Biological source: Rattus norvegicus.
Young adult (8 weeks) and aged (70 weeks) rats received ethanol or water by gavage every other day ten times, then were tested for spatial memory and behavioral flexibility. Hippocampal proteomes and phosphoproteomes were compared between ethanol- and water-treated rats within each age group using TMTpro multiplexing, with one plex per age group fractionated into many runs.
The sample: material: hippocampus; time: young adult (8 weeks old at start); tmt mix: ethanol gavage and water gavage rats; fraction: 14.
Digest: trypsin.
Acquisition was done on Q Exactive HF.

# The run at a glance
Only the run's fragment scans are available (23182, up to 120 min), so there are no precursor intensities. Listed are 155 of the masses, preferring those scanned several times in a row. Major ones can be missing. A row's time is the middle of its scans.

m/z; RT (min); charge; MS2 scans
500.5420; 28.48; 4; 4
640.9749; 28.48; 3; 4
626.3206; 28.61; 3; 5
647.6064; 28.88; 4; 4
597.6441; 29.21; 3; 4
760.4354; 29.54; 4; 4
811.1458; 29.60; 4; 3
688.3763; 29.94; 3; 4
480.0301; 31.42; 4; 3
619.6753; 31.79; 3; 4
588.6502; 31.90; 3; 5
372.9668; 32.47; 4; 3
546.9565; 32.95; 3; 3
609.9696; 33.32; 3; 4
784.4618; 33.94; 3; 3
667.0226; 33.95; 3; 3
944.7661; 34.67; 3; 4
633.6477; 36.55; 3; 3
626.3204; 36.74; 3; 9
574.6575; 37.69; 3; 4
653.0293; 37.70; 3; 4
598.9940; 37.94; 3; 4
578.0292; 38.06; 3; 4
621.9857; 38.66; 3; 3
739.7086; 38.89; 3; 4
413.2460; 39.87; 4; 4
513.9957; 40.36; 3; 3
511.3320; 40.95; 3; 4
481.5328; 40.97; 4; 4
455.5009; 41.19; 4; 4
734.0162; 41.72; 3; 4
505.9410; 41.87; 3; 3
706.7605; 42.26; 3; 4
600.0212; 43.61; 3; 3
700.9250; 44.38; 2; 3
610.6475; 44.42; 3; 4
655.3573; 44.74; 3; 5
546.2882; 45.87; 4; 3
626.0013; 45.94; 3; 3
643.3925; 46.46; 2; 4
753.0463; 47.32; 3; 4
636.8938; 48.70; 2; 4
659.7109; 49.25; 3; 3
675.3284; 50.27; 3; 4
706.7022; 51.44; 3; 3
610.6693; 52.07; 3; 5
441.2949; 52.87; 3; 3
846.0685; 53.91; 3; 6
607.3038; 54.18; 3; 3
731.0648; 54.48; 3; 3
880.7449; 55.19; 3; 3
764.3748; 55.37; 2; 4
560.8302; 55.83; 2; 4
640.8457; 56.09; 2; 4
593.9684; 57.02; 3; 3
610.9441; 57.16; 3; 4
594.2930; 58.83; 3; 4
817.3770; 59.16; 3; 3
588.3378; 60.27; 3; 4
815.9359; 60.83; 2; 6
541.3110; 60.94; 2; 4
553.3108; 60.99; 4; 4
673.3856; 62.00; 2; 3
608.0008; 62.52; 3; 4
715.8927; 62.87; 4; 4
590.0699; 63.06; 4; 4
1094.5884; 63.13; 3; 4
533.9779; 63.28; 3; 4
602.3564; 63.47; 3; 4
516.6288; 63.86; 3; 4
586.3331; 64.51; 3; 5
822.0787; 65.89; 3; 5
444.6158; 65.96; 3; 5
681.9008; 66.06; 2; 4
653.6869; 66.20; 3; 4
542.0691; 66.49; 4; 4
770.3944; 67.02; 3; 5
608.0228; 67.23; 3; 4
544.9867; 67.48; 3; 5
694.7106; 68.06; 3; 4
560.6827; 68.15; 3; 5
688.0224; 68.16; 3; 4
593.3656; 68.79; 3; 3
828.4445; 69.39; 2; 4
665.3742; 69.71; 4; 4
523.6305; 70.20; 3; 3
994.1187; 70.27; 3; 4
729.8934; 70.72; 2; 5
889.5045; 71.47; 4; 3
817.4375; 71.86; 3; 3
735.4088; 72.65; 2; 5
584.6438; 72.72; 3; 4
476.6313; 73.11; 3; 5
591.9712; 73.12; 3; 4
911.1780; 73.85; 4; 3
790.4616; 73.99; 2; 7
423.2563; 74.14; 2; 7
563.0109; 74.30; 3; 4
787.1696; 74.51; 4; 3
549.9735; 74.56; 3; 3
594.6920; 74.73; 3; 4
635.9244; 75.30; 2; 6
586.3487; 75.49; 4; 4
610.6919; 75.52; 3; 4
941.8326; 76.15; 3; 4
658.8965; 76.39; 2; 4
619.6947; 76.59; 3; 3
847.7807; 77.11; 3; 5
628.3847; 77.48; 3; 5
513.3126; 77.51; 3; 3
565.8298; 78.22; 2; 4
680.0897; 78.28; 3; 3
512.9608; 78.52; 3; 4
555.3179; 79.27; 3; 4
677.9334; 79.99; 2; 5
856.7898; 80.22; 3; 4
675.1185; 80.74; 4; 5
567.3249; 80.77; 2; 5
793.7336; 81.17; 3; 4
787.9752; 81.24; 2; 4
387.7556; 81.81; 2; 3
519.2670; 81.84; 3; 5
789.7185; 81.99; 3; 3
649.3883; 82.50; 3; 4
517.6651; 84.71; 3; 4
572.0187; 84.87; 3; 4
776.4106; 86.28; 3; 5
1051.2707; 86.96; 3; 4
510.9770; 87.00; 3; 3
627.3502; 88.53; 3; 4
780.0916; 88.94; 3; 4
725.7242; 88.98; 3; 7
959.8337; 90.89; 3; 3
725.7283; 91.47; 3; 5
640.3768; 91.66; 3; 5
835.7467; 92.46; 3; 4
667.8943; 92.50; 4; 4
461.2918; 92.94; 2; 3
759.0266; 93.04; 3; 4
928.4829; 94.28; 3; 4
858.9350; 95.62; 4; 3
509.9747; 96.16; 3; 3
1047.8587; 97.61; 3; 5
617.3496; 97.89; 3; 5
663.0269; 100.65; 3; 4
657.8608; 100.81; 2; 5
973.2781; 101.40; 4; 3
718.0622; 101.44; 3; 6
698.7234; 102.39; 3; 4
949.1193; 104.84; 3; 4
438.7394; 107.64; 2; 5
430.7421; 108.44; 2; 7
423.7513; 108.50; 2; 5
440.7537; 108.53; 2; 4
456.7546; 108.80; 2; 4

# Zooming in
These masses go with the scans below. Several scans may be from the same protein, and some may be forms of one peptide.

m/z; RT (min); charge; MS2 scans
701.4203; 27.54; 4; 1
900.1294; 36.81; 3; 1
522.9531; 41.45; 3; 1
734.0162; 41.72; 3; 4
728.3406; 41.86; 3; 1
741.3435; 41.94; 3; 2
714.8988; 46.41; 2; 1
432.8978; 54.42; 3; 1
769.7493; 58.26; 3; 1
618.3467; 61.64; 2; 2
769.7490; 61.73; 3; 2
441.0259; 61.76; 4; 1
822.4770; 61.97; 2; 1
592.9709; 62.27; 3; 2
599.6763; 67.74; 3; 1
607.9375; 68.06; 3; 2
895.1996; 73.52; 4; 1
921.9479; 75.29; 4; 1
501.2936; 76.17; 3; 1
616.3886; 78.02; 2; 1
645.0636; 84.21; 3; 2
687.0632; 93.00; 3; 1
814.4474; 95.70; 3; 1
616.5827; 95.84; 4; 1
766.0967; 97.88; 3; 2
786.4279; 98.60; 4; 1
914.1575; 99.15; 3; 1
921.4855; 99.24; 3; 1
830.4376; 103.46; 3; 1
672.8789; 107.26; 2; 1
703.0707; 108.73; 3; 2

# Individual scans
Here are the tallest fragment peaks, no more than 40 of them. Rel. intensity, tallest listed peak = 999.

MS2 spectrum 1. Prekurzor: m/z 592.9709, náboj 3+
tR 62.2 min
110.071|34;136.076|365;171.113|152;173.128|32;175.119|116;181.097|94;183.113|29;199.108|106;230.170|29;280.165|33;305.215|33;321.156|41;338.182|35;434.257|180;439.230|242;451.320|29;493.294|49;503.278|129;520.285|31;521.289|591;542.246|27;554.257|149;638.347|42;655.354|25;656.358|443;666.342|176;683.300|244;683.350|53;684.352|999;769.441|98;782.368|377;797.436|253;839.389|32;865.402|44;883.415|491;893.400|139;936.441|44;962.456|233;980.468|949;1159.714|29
Rank 1: (tmtpro)-ESYIPTVEDTYR (99%)
Protein: DIRAS family GTPase 2 (Diras2, A0A8I5ZKR8)
Fragment annotation:
b3: 684.352
y8: 980.468
b2: 521.289
y7: 883.415
a3: 656.358
y6: 782.368
Y immonium: 136.076
b4: 797.436
y5: 683.300
y3: 439.230
y8-H2O: 962.456
b1: 434.257
b3-H2O: 666.342
internal-PT-CO: 171.113
y4: 554.257
b2-H2O: 503.278
y1: 175.119
internal-PT: 199.108
a4: 769.441
internal-PT-H2O: 181.097
a2: 493.294
y7-H2O: 865.402
y2-NH3: 321.156
y2: 338.182
intact tag: 305.215
internal-PTVED: 542.246

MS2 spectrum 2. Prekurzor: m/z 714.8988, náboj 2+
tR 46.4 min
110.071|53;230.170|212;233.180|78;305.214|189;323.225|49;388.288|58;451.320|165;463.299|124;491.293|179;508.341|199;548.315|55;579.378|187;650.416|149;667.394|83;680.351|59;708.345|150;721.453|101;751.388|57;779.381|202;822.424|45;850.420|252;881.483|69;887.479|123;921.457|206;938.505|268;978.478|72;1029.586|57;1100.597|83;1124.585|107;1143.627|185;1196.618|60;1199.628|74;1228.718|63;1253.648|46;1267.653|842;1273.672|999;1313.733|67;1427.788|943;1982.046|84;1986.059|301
Rank 1: (tmtpro)-WGC(cam)AAAGK(tmtpro) (99%)
Protein: Contactin-2 (Cntn2, P22063)
Fragment annotation:
y7: 938.505
b5: 850.420
b6: 921.457
b4: 779.381
y2: 508.341
intact tag: 305.214
y3: 579.378
b1: 491.293
y1: 451.320
b3: 708.345
y4: 650.416
a1: 463.299
y5: 721.453
b7: 978.478
y6: 881.483
a3: 680.351
a4: 751.388
b2: 548.315
a5: 822.424

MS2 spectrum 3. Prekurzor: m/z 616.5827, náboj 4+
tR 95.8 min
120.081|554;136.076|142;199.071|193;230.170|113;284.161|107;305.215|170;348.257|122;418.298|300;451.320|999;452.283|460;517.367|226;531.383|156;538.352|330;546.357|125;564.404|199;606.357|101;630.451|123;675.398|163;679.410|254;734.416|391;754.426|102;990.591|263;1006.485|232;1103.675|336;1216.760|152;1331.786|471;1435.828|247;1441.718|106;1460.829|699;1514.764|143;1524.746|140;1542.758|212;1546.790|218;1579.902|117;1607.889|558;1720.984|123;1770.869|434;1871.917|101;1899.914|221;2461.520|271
Rank 1: (tmtpro)-LQEELSQAESTIDELK(tmtpro) with a sodium ion in place of a proton (+21.982 Da); the site is not settled (90%)
Protein: Dynactin subunit 1 (Dctn1, P28023)
Fragment annotation:
y1: 451.320
b13: 1770.869
b1: 418.298
b14: 1899.914
y11: 1546.790
b11: 1542.758
y2: 564.404
intact tag: 305.215
b3: 675.398
a11: 1514.764
b11-H2O: 1524.746
b2: 546.357
b10: 1441.718
a14: 1871.917

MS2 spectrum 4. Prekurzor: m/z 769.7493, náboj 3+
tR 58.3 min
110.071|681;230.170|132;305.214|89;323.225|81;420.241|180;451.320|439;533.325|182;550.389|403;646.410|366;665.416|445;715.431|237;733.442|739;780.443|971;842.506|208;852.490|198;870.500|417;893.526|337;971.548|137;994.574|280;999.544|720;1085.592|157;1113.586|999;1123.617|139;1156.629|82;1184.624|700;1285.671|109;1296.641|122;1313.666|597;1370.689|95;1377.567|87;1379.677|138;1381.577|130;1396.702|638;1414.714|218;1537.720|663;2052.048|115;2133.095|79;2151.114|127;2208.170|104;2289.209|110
Rank 1: (tmtpro)-DLLSHENAETLN(deam)DVK(tmtpro) (99%)
Protein: Calcium uniporter protein (Mcu, A6K3V1)
Fragment annotation:
b7: 1113.586
y4: 780.443
b4: 733.442
b6: 999.544
b8: 1184.624
H immonium: 110.071
b10-H2O: 1396.702
b9: 1313.666
y3: 665.416
y1: 451.320
b5: 870.500
y2: 550.389
b3: 646.410
y5: 893.526
y6: 994.574
b4-H2O: 715.431
b10: 1414.714
a5: 842.506
b5-H2O: 852.490
b2: 533.325
b1: 420.241
a7: 1085.592
y7: 1123.617
a6: 971.548
b9-NH3: 1296.641
a9: 1285.671
intact tag: 305.214
a8: 1156.629

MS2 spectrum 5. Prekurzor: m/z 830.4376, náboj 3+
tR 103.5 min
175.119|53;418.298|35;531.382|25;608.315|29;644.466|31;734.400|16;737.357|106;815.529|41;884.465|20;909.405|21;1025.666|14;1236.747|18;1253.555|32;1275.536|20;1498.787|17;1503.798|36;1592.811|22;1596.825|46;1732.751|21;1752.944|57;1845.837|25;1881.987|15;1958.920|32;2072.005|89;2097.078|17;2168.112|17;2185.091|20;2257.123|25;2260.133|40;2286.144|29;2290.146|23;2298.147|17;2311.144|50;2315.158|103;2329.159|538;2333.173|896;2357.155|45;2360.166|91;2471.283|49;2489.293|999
Rank 1: (tmtpro)-ILLLGTAVESAWGDEQSAFR and a sodium ion in place of a proton (+21.982 Da), position not fixed by the fragments (90%)
Protein: Gap junction alpha-1 protein (Gja1, P08050)
Fragment annotation:
prec: 2489.293
y6: 737.357
y19: 2072.005
b14: 1752.944
y1: 175.119
b1: 418.298
y18: 1958.920
y11: 1253.555
b3: 644.466
y5: 608.315
b2: 531.382
y17: 1845.837
y16: 1732.751
y8: 909.405
b9: 1236.747
b19-NH3: 2298.147
b18: 2168.112
b17: 2097.078
b15: 1881.987

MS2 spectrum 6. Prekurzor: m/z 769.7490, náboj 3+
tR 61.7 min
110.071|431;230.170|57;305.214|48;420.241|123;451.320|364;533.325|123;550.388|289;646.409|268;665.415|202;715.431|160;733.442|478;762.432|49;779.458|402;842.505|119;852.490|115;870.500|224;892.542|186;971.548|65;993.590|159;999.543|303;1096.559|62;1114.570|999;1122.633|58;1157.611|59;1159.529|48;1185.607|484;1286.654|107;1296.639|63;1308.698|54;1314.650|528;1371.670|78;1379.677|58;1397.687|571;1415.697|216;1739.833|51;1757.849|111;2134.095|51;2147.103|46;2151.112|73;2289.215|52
Same precursor as scan 4, but 3 min later. A modification may sit on another residue here, which would move the fragments between the two sites. The peaks in common include scan 4's b2, b3, b4, b5, b6, y1, y2 and y3.
Rank 1: (tmtpro)-DLLSHEN(deam)AETLNDVK(tmtpro) (99%)
Protein: Calcium uniporter protein (Mcu, A6K3V1)
Fragment annotation:
b7: 1114.570
b10-H2O: 1397.687
b9: 1314.650
b8: 1185.607
b4: 733.442
H immonium: 110.071
y4: 779.458
y1: 451.320
b6: 999.543
y2: 550.388
b3: 646.409
b5: 870.500
b10: 1415.697
y3: 665.415
y5: 892.542
b4-H2O: 715.431
y6: 993.590
b2: 533.325
b1: 420.241
a5: 842.505
b5-H2O: 852.490
b13: 1757.849
a9: 1286.654
a6: 971.548
b9-H2O: 1296.639
b7-H2O: 1096.559
a8: 1157.611
y7: 1122.633
y9: 1308.698
b13-H2O: 1739.833
y4-NH3: 762.432
intact tag: 305.214

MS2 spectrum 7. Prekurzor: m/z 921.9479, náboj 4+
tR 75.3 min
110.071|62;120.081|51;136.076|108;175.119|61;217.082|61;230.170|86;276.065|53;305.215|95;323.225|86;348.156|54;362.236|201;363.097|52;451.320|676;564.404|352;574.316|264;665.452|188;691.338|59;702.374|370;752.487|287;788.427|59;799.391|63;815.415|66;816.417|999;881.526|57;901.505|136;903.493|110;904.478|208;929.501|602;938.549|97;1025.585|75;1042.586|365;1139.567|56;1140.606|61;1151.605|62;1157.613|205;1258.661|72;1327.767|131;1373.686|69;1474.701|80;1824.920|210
Rank 1: (tmtpro)-GPDQNILDTDNSSATYTISSC(cam)DSGESTLK(tmtpro) (99%)
Protein: Kalirin (Kalrn, P97924)
Fragment annotation:
b5: 816.417
y1: 451.320
b6: 929.501
b4: 702.374
b7: 1042.586
y2: 564.404
y4: 752.487
b3: 574.316
b8: 1157.613
b1: 362.236
y3: 665.452
a6: 901.505
Y immonium: 136.076
y6: 938.549
intact tag: 305.215
y11: 1474.701
y7: 1025.585
b9: 1258.661
b10: 1373.686
b5-NH3: 799.391
y8: 1140.606
internal-DT: 217.082
a5: 788.427
y5: 881.526
internal-C(cam)D: 276.065
internal-SC(cam)D: 363.097

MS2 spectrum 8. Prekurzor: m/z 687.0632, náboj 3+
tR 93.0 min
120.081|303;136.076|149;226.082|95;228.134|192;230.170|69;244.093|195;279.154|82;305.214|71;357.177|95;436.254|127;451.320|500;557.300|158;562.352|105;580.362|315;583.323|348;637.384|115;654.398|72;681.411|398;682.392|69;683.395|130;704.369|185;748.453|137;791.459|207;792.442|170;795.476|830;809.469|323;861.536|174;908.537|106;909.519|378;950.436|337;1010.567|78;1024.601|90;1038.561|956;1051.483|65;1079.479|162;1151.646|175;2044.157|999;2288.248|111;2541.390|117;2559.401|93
Rank 1: (tmtpro)-MFVLNELVQTEK(tmtpro) (99%)
Protein: Kalirin (Kalrn, P97924)
Fragment annotation:
b6: 1038.561
b4: 795.476
y1: 451.320
y3: 681.411
b5: 909.519
b2: 583.323
y4: 809.469
y2: 580.362
F immonium: 120.081
y4-H2O: 791.459
internal-NE: 244.093
internal-LN: 228.134
b7: 1151.646
y4-NH3: 792.442
b1: 436.254
y5: 908.537
y2-H2O: 562.352
internal-LNE: 357.177
internal-NE-H2O: 226.082
a6: 1010.567
a3: 654.398
intact tag: 305.214
b3: 682.392

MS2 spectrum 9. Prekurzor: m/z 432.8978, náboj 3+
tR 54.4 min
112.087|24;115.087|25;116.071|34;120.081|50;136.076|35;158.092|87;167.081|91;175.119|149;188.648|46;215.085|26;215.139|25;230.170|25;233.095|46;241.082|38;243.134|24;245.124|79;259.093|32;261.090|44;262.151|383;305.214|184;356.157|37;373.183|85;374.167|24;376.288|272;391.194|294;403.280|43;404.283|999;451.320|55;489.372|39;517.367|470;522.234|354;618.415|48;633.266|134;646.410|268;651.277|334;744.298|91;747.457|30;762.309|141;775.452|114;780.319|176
Rank 1: (tmtpro)-VLEEMESR (99%)
Protein: Protein lin-7 homolog C (Lin7c, Q792I0)
Fragment annotation:
b1: 404.283
b2: 517.367
y2: 262.151
y4: 522.234
y5: 651.277
y3: 391.194
a1: 376.288
b3: 646.410
intact tag: 305.214
y6: 780.319
y1: 175.119
y6-H2O: 762.309
y5-H2O: 633.266
b4: 775.452
y1-NH3: 158.092
y3-H2O: 373.183
y2-NH3: 245.124
a3: 618.415
internal-EM-CO: 233.095
internal-EM: 261.090
a2: 489.372
internal-EE-H2O: 241.082
internal-EE: 259.093
a4: 747.457
internal-LE-CO: 215.139
internal-LE: 243.134
R-NH3 immonium: 112.087
y3-NH3: 374.167

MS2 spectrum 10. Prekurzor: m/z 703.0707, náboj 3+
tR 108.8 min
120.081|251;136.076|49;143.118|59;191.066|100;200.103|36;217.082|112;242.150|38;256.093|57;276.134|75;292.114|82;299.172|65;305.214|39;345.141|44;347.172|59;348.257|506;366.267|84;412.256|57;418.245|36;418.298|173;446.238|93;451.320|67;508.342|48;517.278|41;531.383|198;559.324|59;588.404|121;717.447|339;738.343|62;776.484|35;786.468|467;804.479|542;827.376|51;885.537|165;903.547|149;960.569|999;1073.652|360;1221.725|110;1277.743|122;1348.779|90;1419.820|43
Rank 1: (tmtpro)-LLGESVGIFGAAVILATDG (99%)
Protein: Transmembrane protein 101 (Tmem101, A6HJG8)
Fragment annotation:
b7: 960.569
b5: 804.479
b5-H2O: 786.468
b8: 1073.652
b4: 717.447
F immonium: 120.081
b2: 531.383
b1: 418.298
b6-H2O: 885.537
b6: 903.547
b10: 1277.743
b3: 588.404
internal-ES: 217.082
y2: 191.066
b11: 1348.779
y3: 292.114
internal-FGA: 276.134
internal-GAAV: 299.172
internal-FGAA: 347.172
y4-H2O: 345.141
b12: 1419.820
intact tag: 305.214
internal-AAV: 242.150
internal-GAA: 200.103
a5: 776.484

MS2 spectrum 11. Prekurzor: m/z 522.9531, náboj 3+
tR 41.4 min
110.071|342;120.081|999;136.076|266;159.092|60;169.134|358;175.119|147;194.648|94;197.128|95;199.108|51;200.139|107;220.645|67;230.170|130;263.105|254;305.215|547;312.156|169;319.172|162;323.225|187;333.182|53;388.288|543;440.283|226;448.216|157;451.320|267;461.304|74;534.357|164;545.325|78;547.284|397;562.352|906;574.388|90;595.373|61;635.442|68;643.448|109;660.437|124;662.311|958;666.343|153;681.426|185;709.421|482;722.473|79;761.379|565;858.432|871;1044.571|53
Rank 1: K(tmtpro)EFPVDVEGSR (95%); (tmtpro)-KEFPVDVEGSR (5%)
Positional isomers that this scan does not fully resolve.
Protein: Kalirin (Kalrn, P97924)
Fragment annotation under the best match:
F immonium: 120.081
y6: 662.311
b2: 562.352
y8: 858.432
y7: 761.379
intact tag: 305.215
b3: 709.421
y5: 547.284
internal-PV-CO: 169.134
a3: 681.426
internal-PVD: 312.156
a2: 534.357
y3: 319.172
y4: 448.216
y1: 175.119
internal-PV: 197.128
b2-NH3: 545.325

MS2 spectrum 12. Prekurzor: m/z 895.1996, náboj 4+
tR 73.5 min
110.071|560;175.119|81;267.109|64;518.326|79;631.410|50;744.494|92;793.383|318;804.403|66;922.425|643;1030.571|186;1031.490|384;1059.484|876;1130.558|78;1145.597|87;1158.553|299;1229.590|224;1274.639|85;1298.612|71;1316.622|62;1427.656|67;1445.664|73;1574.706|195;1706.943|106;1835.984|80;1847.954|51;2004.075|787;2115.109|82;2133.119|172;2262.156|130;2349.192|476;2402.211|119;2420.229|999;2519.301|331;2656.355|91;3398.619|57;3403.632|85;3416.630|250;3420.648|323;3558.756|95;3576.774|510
Rank 1: (tmtpro)-NVC(cam)DEHVASEEPAEK(tmtpro)EDLLQQMLER (99%)
Protein: Chloride channel protein (Clcn6, A6IU39)
Fragment annotation:
y18: 2420.229
b6: 1059.484
y14: 2004.075
b5: 922.425
H immonium: 110.071
y17: 2349.192
a6: 1031.490
y19: 2519.301
b4: 793.383
b7: 1158.553
b8: 1229.590
b11: 1574.706
y8: 1030.571
y15: 2133.119
y16: 2262.156
y18-H2O: 2402.211
y11: 1706.943
y20: 2656.355
y9: 1145.597
y10: 1274.639
y15-H2O: 2115.109
y1: 175.119
y12: 1835.984
b2: 518.326
a7: 1130.558
b10: 1445.664
b9-H2O: 1298.612
b10-H2O: 1427.656
y6: 804.403
internal-EH: 267.109
b9: 1316.622

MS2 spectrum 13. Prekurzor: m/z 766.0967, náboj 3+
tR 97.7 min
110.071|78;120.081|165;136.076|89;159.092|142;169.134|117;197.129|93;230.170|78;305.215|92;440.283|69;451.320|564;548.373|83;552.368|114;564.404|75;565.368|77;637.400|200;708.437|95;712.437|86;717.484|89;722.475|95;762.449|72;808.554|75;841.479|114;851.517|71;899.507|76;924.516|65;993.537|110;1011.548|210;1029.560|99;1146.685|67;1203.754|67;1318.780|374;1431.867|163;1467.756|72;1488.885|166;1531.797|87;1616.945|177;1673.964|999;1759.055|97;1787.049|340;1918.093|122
Rank 1: (tmtpro)-FIFETSMVSVEGLTK(tmtpro) (99%)
Protein: Kalirin (Kalrn, P97924)
Fragment annotation:
y1: 451.320
b6-H2O: 1011.548
F immonium: 120.081
b4: 841.479
y2: 552.368
b6: 1029.560
y4: 722.475
intact tag: 305.215
b3: 712.437
b2: 565.368
y5: 851.517
b5-H2O: 924.516

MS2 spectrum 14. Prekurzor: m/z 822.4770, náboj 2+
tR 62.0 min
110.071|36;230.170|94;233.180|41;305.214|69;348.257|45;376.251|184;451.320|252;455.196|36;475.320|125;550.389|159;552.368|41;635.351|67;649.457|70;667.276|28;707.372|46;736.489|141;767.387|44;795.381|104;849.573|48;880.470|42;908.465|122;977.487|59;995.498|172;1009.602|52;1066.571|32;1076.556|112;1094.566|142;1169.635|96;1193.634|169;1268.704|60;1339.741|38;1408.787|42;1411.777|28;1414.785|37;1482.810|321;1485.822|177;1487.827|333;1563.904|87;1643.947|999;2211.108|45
Rank 1: (tmtpro)-AVC(cam)C(cam)LSVVK(tmtpro) (99%)
Protein: THUMP domain containing 1 (AABR07005588.1, A0ABK0LET2)
Fragment annotation:
prec: 1643.947
y1: 451.320
b1: 376.251
b6: 995.498
b8: 1193.634
y2: 550.389
b7: 1094.566
y4: 736.489
b2: 475.320
b5: 908.465
b7-H2O: 1076.556
b4: 795.381
y7: 1169.635
y3: 649.457
intact tag: 305.214
b3: 635.351
y8: 1268.704
b6-H2O: 977.487
y6: 1009.602
y5: 849.573
a1: 348.257
a4: 767.387
a5: 880.470
a7: 1066.571

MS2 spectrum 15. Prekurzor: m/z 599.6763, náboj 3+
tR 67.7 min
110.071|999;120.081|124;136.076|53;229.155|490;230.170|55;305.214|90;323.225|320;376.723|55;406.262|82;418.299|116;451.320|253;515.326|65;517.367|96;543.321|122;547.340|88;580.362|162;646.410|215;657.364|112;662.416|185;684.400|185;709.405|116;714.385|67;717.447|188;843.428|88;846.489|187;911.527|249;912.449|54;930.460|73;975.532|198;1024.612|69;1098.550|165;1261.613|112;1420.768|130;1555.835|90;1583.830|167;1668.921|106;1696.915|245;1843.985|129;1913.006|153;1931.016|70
Rank 1: (tmtpro)-LVEAEELEEK(tmtpro) (99%)
Protein: a variant or close relative of Citron rho-interacting kinase (Cit, E9PSL7)
Fragment annotation:
y1: 451.320
b3: 646.410
b6: 975.532
b4: 717.447
b5: 846.489
y2: 580.362
b1: 418.299
y3: 709.405
b2: 517.367
intact tag: 305.214
Probably mixed in: (tmtpro)-ELHINLIPNK(tmtpro) (3+), giving b2 547.340, y3 662.416, b3 684.400, b5 911.527, b6 1024.612

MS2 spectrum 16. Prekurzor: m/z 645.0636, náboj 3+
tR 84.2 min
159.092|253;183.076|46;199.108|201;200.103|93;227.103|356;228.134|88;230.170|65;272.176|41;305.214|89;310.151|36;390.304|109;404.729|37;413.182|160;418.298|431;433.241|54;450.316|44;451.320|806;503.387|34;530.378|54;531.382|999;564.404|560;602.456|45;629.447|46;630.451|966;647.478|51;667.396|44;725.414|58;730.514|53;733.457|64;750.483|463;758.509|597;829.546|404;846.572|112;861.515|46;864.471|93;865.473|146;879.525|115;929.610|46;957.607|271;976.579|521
Rank 1: (tmtpro)-IIVQAQPEWLK(tmtpro) (99%)
Protein: Contactin-2 (Cntn2, P22063)
Fragment annotation:
b2: 531.382
b3: 630.451
y1: 451.320
b4: 758.509
y2: 564.404
y5: 976.579
y3: 750.483
b1: 418.298
b5: 829.546
internal-PE: 227.103
b6: 957.607
W immonium: 159.092
internal-PE-CO: 199.108
internal-PEW: 413.182
y4: 879.525
a1: 390.304
internal-QA: 200.103
intact tag: 305.214
internal-VQ: 228.134
y3-NH3: 733.457
a4: 730.514
y4-H2O: 861.515
a6: 929.610
a3: 602.456
a2: 503.387

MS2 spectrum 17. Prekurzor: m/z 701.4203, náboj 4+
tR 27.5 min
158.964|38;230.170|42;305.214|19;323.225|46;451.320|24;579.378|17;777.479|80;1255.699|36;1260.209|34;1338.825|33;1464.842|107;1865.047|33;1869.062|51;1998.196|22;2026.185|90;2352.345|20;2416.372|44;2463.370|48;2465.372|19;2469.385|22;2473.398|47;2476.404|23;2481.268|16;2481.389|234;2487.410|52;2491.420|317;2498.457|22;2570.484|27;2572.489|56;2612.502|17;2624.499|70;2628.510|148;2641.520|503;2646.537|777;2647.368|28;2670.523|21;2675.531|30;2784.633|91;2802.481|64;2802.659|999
Rank 1: (tmtpro)-RK(tmtpro)PSNASDK(tmtpro)EPTQK(tmtpro) (90%)
Protein: SAM and SH3 domain containing 3 (Sash3, F7EM42)
Fragment annotation:
prec: 2802.659
b8: 1464.842
b10: 2026.185
y4: 777.479
y6: 1338.825
y1: 451.320
a10: 1998.196
b13: 2352.345
intact tag: 305.214
y2: 579.378

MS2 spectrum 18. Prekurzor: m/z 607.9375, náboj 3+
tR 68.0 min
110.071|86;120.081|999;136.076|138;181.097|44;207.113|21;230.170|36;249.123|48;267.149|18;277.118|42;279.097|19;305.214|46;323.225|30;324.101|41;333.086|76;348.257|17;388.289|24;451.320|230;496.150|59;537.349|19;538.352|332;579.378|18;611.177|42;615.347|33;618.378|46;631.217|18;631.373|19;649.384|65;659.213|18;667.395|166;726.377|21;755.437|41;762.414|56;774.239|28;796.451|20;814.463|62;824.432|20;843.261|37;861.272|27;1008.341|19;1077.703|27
Rank 1: YC(cam)GDYDSFFESK(tmtpro) (99%)
Protein: SH3 domain binding glutamate-rich protein like 2 (Sh3bgrl2, A0ABK0LV52)
Fragment annotation:
F immonium: 120.081
y2: 538.352
y1: 451.320
y3: 667.395
Y immonium: 136.076
internal-C(cam)GD: 333.086
y3-H2O: 649.384
y4: 814.463
b4: 496.150
internal-FE-CO: 249.123
intact tag: 305.214
internal-FE: 277.118
b2: 324.101
b7-H2O: 843.261
b6: 774.239
b7: 861.272
y4-H2O: 796.451
internal-DY: 279.097
b8: 1008.341
a5: 631.217
b5: 659.213

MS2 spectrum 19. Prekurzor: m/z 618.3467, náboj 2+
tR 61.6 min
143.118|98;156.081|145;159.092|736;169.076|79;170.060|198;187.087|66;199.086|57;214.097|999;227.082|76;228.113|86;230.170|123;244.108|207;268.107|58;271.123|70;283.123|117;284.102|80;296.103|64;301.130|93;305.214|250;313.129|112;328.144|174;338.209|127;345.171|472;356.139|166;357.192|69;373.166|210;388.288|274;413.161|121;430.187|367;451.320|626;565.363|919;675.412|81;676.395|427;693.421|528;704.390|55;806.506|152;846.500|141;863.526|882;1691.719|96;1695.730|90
Rank 1: WWGLQNK(tmtpro) (99%)
Protein: Phosphatidylinositol transfer protein alpha isoform (Pitpna, P16446)
Fragment annotation:
y2: 565.363
y5: 863.526
W immonium: 159.092
y1: 451.320
y3: 693.421
a2: 345.171
y3-NH3: 676.395
b3: 430.187
intact tag: 305.214
b2: 373.166
internal-WG: 244.108
y4: 806.506
y5-NH3: 846.500
y3-H2O: 675.412
internal-WGL: 357.192

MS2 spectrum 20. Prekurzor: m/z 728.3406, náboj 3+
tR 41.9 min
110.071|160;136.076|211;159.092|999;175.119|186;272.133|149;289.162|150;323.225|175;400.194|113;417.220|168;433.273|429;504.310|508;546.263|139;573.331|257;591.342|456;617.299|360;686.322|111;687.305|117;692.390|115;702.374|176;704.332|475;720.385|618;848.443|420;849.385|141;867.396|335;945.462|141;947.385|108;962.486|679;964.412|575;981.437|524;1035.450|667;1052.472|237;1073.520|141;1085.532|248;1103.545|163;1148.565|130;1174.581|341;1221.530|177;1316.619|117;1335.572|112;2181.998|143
Rank 1: (tmtpro)-QASEQNWAN(-nh3)YSAEQNR (75%)
Protein: Gap junction alpha-1 protein (Gja1, P08050), if the peptide is right
Fragment annotation:
W immonium: 159.092
b6: 962.486
y9: 1035.450
b4: 720.385
y8: 964.412
b2: 504.310
y6: 704.332
b3: 591.342
b1: 433.273
b5: 848.443
y5: 617.299
y7: 867.396
b3-H2O: 573.331
Y immonium: 136.076
y1: 175.119
y10: 1221.530
b4-H2O: 702.374
y3: 417.220
y2: 289.162
y2-NH3: 272.133
b6-NH3: 945.462
y7-H2O: 849.385
y4: 546.263
b7: 1148.565
y6-NH3: 687.305
b9: 1316.619
a4: 692.390
y3-NH3: 400.194
y11: 1335.572
y6-H2O: 686.322
y8-NH3: 947.385

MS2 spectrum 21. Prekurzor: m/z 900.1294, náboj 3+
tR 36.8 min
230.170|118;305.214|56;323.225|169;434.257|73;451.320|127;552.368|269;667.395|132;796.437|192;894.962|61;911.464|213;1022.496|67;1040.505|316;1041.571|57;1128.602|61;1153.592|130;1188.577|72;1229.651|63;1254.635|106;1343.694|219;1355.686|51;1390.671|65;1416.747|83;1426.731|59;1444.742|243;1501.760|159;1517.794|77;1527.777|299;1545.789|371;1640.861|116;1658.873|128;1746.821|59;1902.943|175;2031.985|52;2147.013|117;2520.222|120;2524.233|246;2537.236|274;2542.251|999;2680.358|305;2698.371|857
Rank 1: unassigned

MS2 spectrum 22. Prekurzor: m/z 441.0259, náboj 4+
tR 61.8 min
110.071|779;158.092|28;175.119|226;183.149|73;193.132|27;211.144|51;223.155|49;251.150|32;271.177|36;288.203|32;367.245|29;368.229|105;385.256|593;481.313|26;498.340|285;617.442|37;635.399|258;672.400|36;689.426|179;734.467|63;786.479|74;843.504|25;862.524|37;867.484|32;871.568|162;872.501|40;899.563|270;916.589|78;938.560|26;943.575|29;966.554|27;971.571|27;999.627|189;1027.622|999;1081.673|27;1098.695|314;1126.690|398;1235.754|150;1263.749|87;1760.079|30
Rank 1: (tmtpro)-LRDPLQVHLPLR (99%)
Protein: Calcium uniporter protein (Mcu, A6K3V1)
Fragment annotation:
b6: 1027.622
H immonium: 110.071
y3: 385.256
b7: 1126.690
a7: 1098.695
y4: 498.340
b5: 899.563
y5: 635.399
y1: 175.119
a6: 999.627
b3: 689.426
a5: 871.568
a8: 1235.754
y3-NH3: 368.229
b8: 1263.749
b4: 786.479
internal-PL-CO: 183.149
y6: 734.467
internal-PL: 211.144
internal-HL-CO: 223.155
y7: 862.524
y11^2: 672.400
y2-NH3: 271.177
internal-HL: 251.150
y2: 288.203
y3-H2O: 367.245
y1-NH3: 158.092
y3^2: 193.132
y4-NH3: 481.313

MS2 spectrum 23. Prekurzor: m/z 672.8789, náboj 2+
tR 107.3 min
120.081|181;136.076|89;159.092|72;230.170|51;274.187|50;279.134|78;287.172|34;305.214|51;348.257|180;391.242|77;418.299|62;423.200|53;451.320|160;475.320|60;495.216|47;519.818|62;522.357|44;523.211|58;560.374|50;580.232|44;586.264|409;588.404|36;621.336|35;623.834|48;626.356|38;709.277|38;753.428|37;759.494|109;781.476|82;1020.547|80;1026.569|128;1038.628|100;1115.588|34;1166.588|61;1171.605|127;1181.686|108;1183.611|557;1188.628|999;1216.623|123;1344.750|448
Rank 1: unidentified

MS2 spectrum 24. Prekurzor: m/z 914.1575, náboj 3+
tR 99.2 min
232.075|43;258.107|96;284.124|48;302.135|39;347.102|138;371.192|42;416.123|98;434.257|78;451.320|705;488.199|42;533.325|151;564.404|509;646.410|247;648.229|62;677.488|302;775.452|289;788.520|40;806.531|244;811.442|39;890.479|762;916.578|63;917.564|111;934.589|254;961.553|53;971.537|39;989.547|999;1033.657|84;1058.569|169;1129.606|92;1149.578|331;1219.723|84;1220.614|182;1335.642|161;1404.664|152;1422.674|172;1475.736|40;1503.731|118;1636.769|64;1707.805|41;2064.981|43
Rank 1: (tmtpro)-EVLEDVC(cam)ADSVDAVQELIK(tmtpro) (99%)
Protein: Kalirin (Kalrn, P97924)
Fragment annotation:
b6: 989.547
b5: 890.479
y1: 451.320
y2: 564.404
b7: 1149.578
y3: 677.488
b4: 775.452
y5: 934.589
b3: 646.410
y4: 806.531
b8: 1220.614
b10: 1422.674
b9: 1335.642
b10-H2O: 1404.664
b2: 533.325
internal-C(cam)AD: 347.102
b11-H2O: 1503.731
y5-NH3: 917.564
internal-QE: 258.107
y8: 1219.723
y6: 1033.657
b1: 434.257
b12: 1636.769
y5-H2O: 916.578
a6: 961.553
internal-DSV-H2O: 284.124
internal-C(cam)A: 232.075
internal-QEL: 371.192
b13: 1707.805
y4-H2O: 788.520
b6-H2O: 971.537
internal-DSV: 302.135

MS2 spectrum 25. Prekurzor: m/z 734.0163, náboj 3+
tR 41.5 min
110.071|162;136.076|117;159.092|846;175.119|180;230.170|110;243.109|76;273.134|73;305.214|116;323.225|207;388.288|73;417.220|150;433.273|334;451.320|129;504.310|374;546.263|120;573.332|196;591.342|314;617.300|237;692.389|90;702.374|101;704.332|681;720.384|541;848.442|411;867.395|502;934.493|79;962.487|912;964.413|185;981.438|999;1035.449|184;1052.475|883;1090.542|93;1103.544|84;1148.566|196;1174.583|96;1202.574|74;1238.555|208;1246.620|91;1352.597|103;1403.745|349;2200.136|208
Rank 1: (tmtpro)-QASEQNWANYSAEQNR (99%)
Protein: Gap junction alpha-1 protein (Gja1, P08050)
Fragment annotation:
y8: 981.438
b6: 962.487
y9: 1052.475
W immonium: 159.092
y6: 704.332
b4: 720.384
y7: 867.395
b5: 848.442
b2: 504.310
b1: 433.273
b3: 591.342
y5: 617.300
y10: 1238.555
b3-H2O: 573.332
b7: 1148.566
y8-NH3: 964.413
y9-NH3: 1035.449
y1: 175.119
y3: 417.220
y4: 546.263
Y immonium: 136.076
intact tag: 305.214
y11: 1352.597
b4-H2O: 702.374
a4: 692.389
a6: 934.493
internal-QN: 243.109
b8-NH3: 1202.574

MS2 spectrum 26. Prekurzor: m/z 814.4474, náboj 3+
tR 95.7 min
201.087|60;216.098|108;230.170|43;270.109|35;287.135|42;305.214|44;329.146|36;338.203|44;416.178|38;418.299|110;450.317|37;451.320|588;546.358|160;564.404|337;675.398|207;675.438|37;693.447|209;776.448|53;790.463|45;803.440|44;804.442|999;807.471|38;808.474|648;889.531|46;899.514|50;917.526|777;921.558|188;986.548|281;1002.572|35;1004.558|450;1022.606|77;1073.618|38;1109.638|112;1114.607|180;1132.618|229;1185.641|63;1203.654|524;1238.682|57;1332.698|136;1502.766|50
Compared with scan 3, the neutral mass is about 21.98 Da lighter. Shared peaks include that scan's b1, b2, b3, y1 and y2.
Rank 1: (tmtpro)-LQEELSQAESTIDELK(tmtpro) (99%)
Protein: Dynactin subunit 1 (Dctn1, P28023)
Fragment annotation:
b4: 804.442
b5: 917.526
y4: 808.474
y1: 451.320
b8: 1203.654
b6: 1004.558
y2: 564.404
b6-H2O: 986.548
b7: 1132.618
y3: 693.447
b3: 675.398
y5: 921.558
b7-H2O: 1114.607
b2: 546.358
b9: 1332.698
y7: 1109.638
b1: 418.299
internal-SQ: 216.098
y6: 1022.606
b8-H2O: 1185.641
internal-AE: 201.087
y8: 1238.682
a4: 776.448
b11-H2O: 1502.766
b5-H2O: 899.514
a5: 889.531
y4-H2O: 790.463
intact tag: 305.214
internal-SQA: 287.135
internal-SQAE: 416.178
y3-H2O: 675.438
internal-QAE: 329.146

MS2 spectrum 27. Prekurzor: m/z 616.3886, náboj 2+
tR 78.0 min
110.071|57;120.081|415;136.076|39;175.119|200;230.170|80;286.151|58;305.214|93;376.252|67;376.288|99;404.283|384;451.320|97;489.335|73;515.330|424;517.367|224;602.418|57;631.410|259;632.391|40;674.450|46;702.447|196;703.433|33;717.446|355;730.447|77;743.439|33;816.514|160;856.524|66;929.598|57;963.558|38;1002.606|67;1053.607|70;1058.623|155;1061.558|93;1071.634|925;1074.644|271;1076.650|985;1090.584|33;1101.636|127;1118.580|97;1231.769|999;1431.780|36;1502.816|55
Rank 1: (tmtpro)-ALLDVLQR (99%)
Protein: Kalirin (Kalrn, P97924)
Fragment annotation:
prec: 1231.769
y4: 515.330
b4: 717.446
y1: 175.119
b5: 816.514
intact tag: 305.214
b2: 489.335
b1: 376.252
y7: 856.524
y2-NH3: 286.151
b6: 929.598
b3: 602.418
y6: 743.439

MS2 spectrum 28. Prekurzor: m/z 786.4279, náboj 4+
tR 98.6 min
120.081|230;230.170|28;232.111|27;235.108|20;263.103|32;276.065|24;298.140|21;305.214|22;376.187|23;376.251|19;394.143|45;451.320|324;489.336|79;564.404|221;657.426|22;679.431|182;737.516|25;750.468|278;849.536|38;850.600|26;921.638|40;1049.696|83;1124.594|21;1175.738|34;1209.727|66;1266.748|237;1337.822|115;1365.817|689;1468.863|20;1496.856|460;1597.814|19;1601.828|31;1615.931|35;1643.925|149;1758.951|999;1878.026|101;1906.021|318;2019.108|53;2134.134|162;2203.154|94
Rank 1: (tmtpro)-K(tmtpro)LAQC(cam)GVMFDFLDC(cam)VADLK(tmtpro) (99%)
Protein: Serine/threonine-protein phosphatase 2A 56 kDa regulatory subunit beta isoform (Ppp2r5b, Q80W83)
Fragment annotation:
b10: 1758.951
b7: 1365.817
b8: 1496.856
y1: 451.320
b11: 1906.021
y4: 750.468
b6: 1266.748
F immonium: 120.081
y2: 564.404
y3: 679.431
b13: 2134.134
b9: 1643.925
a7: 1337.822
a11: 1878.026
b4: 1049.696
b5: 1209.727
b12: 2019.108
internal-MFD: 394.143
b3: 921.638
y5: 849.536
a9: 1615.931
internal-FD: 263.103
b2: 850.600
b1: 737.516
internal-DC(cam): 276.065
internal-DFL: 376.187
intact tag: 305.214
y7: 1124.594
a8: 1468.863
internal-FD-CO: 235.108

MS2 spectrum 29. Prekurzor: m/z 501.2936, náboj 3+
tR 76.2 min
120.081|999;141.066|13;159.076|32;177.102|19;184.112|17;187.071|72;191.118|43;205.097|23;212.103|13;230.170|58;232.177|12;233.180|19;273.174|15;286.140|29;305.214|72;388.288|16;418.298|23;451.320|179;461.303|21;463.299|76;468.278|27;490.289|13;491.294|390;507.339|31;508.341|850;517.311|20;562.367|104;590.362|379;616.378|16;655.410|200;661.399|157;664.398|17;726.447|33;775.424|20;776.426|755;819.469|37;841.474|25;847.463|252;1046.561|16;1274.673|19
Rank 1: (tmtpro)-WVADAFGK(tmtpro) (99%)
Protein: H(+)/Cl(-) exchange transporter 4 (Clcn4, P51794)
Fragment annotation:
F immonium: 120.081
y2: 508.341
b4: 776.426
b1: 491.294
b2: 590.362
b5: 847.463
y3: 655.410
y1: 451.320
b3: 661.399
a2: 562.367
a1: 463.299
internal-AD: 187.071
intact tag: 305.214
a5: 819.469
y4: 726.447
internal-AD-CO: 159.076
internal-VAD: 286.140
y5: 841.474
internal-FG: 205.097
internal-FG-CO: 177.102

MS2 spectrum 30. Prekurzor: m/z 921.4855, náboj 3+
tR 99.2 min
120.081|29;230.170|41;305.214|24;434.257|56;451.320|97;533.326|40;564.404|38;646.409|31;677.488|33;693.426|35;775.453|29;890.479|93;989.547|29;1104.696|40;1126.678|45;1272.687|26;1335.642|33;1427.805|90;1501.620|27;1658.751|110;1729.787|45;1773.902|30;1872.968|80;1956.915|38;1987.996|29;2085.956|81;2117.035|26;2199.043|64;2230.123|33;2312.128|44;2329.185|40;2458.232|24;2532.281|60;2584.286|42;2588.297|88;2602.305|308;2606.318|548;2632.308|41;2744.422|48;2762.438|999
Against scan 24, the neutral mass is about 21.98 Da heavier. The peaks in common include that scan's b3, b4, b5, b6, b9, y1, y2 and y3. Moved by the same mass: that scan's b12 to 1658.751, b13 to 1729.787.
Rank 1: (tmtpro)-EVLEDVC(cam)ADSVDAVQELIK(tmtpro) with a sodium ion in place of a proton (+21.982 Da); the site is not settled (90%)
Protein: Kalirin (Kalrn, P97924)
Fragment annotation:
prec: 2762.438
b12: 1658.751
y1: 451.320
b5: 890.479
y10: 1427.805
b16: 2085.956
y14: 1872.968
b17: 2199.043
b1: 434.257
b13: 1729.787
b18: 2312.128
b2: 533.326
y18: 2329.185
y7: 1104.696
y2: 564.404
b15: 1956.915
b9: 1335.642
y17: 2230.123
y3: 677.488
b3: 646.409
y13: 1773.902
b6: 989.547
y15: 1987.996
b4: 775.453
y16: 2117.035
intact tag: 305.214

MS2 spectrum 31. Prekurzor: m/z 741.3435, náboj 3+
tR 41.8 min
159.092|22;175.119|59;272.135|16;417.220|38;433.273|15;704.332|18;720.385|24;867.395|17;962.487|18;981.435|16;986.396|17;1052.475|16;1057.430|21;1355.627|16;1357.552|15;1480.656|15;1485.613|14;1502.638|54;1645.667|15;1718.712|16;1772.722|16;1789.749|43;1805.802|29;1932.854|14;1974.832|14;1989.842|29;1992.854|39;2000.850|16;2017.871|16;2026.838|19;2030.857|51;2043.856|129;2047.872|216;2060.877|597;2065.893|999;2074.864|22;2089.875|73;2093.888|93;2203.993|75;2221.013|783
Rank 1: none found

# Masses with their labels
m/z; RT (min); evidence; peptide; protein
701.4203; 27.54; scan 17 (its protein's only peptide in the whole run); (tmtpro)-RK(tmtpro)PSNASDK(tmtpro)EPTQK(tmtpro); Sash3 (rests on one peptide)
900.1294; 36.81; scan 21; unassigned; -
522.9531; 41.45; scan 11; K(tmtpro)EFPVDVEGSR (site uncertain); Kalrn
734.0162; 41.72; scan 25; (tmtpro)-QASEQNWANYSAEQNR; Gja1
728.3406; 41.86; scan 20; (tmtpro)-QASEQNWAN(-nh3)YSAEQNR (uncertain); Gja1, if the peptide is right
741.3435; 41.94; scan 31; unassigned; -
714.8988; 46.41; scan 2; (tmtpro)-WGC(cam)AAAGK(tmtpro); Cntn2
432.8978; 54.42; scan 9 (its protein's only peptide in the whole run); (tmtpro)-VLEEMESR; Lin7c (rests on one peptide)
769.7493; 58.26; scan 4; (tmtpro)-DLLSHENAETLN(deam)DVK(tmtpro); Mcu
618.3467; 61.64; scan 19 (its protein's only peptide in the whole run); WWGLQNK(tmtpro); Pitpna (rests on one peptide)
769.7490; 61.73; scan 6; (tmtpro)-DLLSHEN(deam)AETLNDVK(tmtpro); Mcu
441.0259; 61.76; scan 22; (tmtpro)-LRDPLQVHLPLR; Mcu
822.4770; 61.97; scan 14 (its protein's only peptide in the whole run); (tmtpro)-AVC(cam)C(cam)LSVVK(tmtpro); THUMP domain containing 1 (A0ABK0LET2) (rests on one peptide)
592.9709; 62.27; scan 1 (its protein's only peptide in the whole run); (tmtpro)-ESYIPTVEDTYR; Diras2 (rests on one peptide)
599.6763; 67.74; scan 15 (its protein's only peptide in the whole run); (tmtpro)-LVEAEELEEK(tmtpro); a variant or close relative of Cit (rests on one peptide)
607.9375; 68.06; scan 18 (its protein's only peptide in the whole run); YC(cam)GDYDSFFESK(tmtpro); Sh3bgrl2 (rests on one peptide)
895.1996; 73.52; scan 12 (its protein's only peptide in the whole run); (tmtpro)-NVC(cam)DEHVASEEPAEK(tmtpro)EDLLQQMLER; Clcn6 (rests on one peptide)
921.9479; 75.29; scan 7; (tmtpro)-GPDQNILDTDNSSATYTISSC(cam)DSGESTLK(tmtpro); Kalrn
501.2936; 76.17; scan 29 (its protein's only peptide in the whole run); (tmtpro)-WVADAFGK(tmtpro); Clcn4 (rests on one peptide)
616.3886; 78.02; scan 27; (tmtpro)-ALLDVLQR; Kalrn
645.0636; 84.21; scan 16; (tmtpro)-IIVQAQPEWLK(tmtpro); Cntn2
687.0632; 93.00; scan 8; (tmtpro)-MFVLNELVQTEK(tmtpro); Kalrn
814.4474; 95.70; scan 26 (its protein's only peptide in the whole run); (tmtpro)-LQEELSQAESTIDELK(tmtpro); Dctn1 (rests on one peptide)
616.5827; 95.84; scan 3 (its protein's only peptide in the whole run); (tmtpro)-LQEELSQAESTIDELK(tmtpro), carrying a sodium ion in place of a proton (+21.982 Da) at an undetermined site; Dctn1 (rests on one peptide)
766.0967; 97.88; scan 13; (tmtpro)-FIFETSMVSVEGLTK(tmtpro); Kalrn
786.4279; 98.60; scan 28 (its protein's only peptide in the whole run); (tmtpro)-K(tmtpro)LAQC(cam)GVMFDFLDC(cam)VADLK(tmtpro); Ppp2r5b (rests on one peptide)
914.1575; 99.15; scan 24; (tmtpro)-EVLEDVC(cam)ADSVDAVQELIK(tmtpro); Kalrn
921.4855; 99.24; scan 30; (tmtpro)-EVLEDVC(cam)ADSVDAVQELIK(tmtpro) and a sodium ion in place of a proton (+21.982 Da), position not fixed by the fragments; Kalrn
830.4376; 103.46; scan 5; (tmtpro)-ILLLGTAVESAWGDEQSAFR with a sodium ion in place of a proton (+21.982 Da); the site is not settled; Gja1
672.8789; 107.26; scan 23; unassigned; -
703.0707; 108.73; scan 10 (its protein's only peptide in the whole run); (tmtpro)-LLGESVGIFGAAVILATDG; Tmem101 (rests on one peptide)

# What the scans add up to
- Scans 2 and 16: 2 peptides of Contactin-2 (Cntn2, P22063). These scans cover residues 323-333 and 348-355 of its 1040 residues.
- Scans 4, 6 and 22: 2 peptides of Calcium uniporter protein (Mcu, A6K3V1). These scans cover residues 165-179 and 333-344 of its 350 residues.
- Scans 5 and 25: 2 peptides of Gap junction alpha-1 protein (Gja1, P08050). These scans cover residues 34-53 and 304-319 of its 382 residues. Scan 20 may belong here too.
- Scans 7, 8, 11, 13, 24, 27 and 30: 6 peptides of Kalirin (Kalrn, P97924). These scans cover residues 129-143, 196-206, 459-466, 645-663, 1903-1914 and 2479-2507 of its 2959 residues.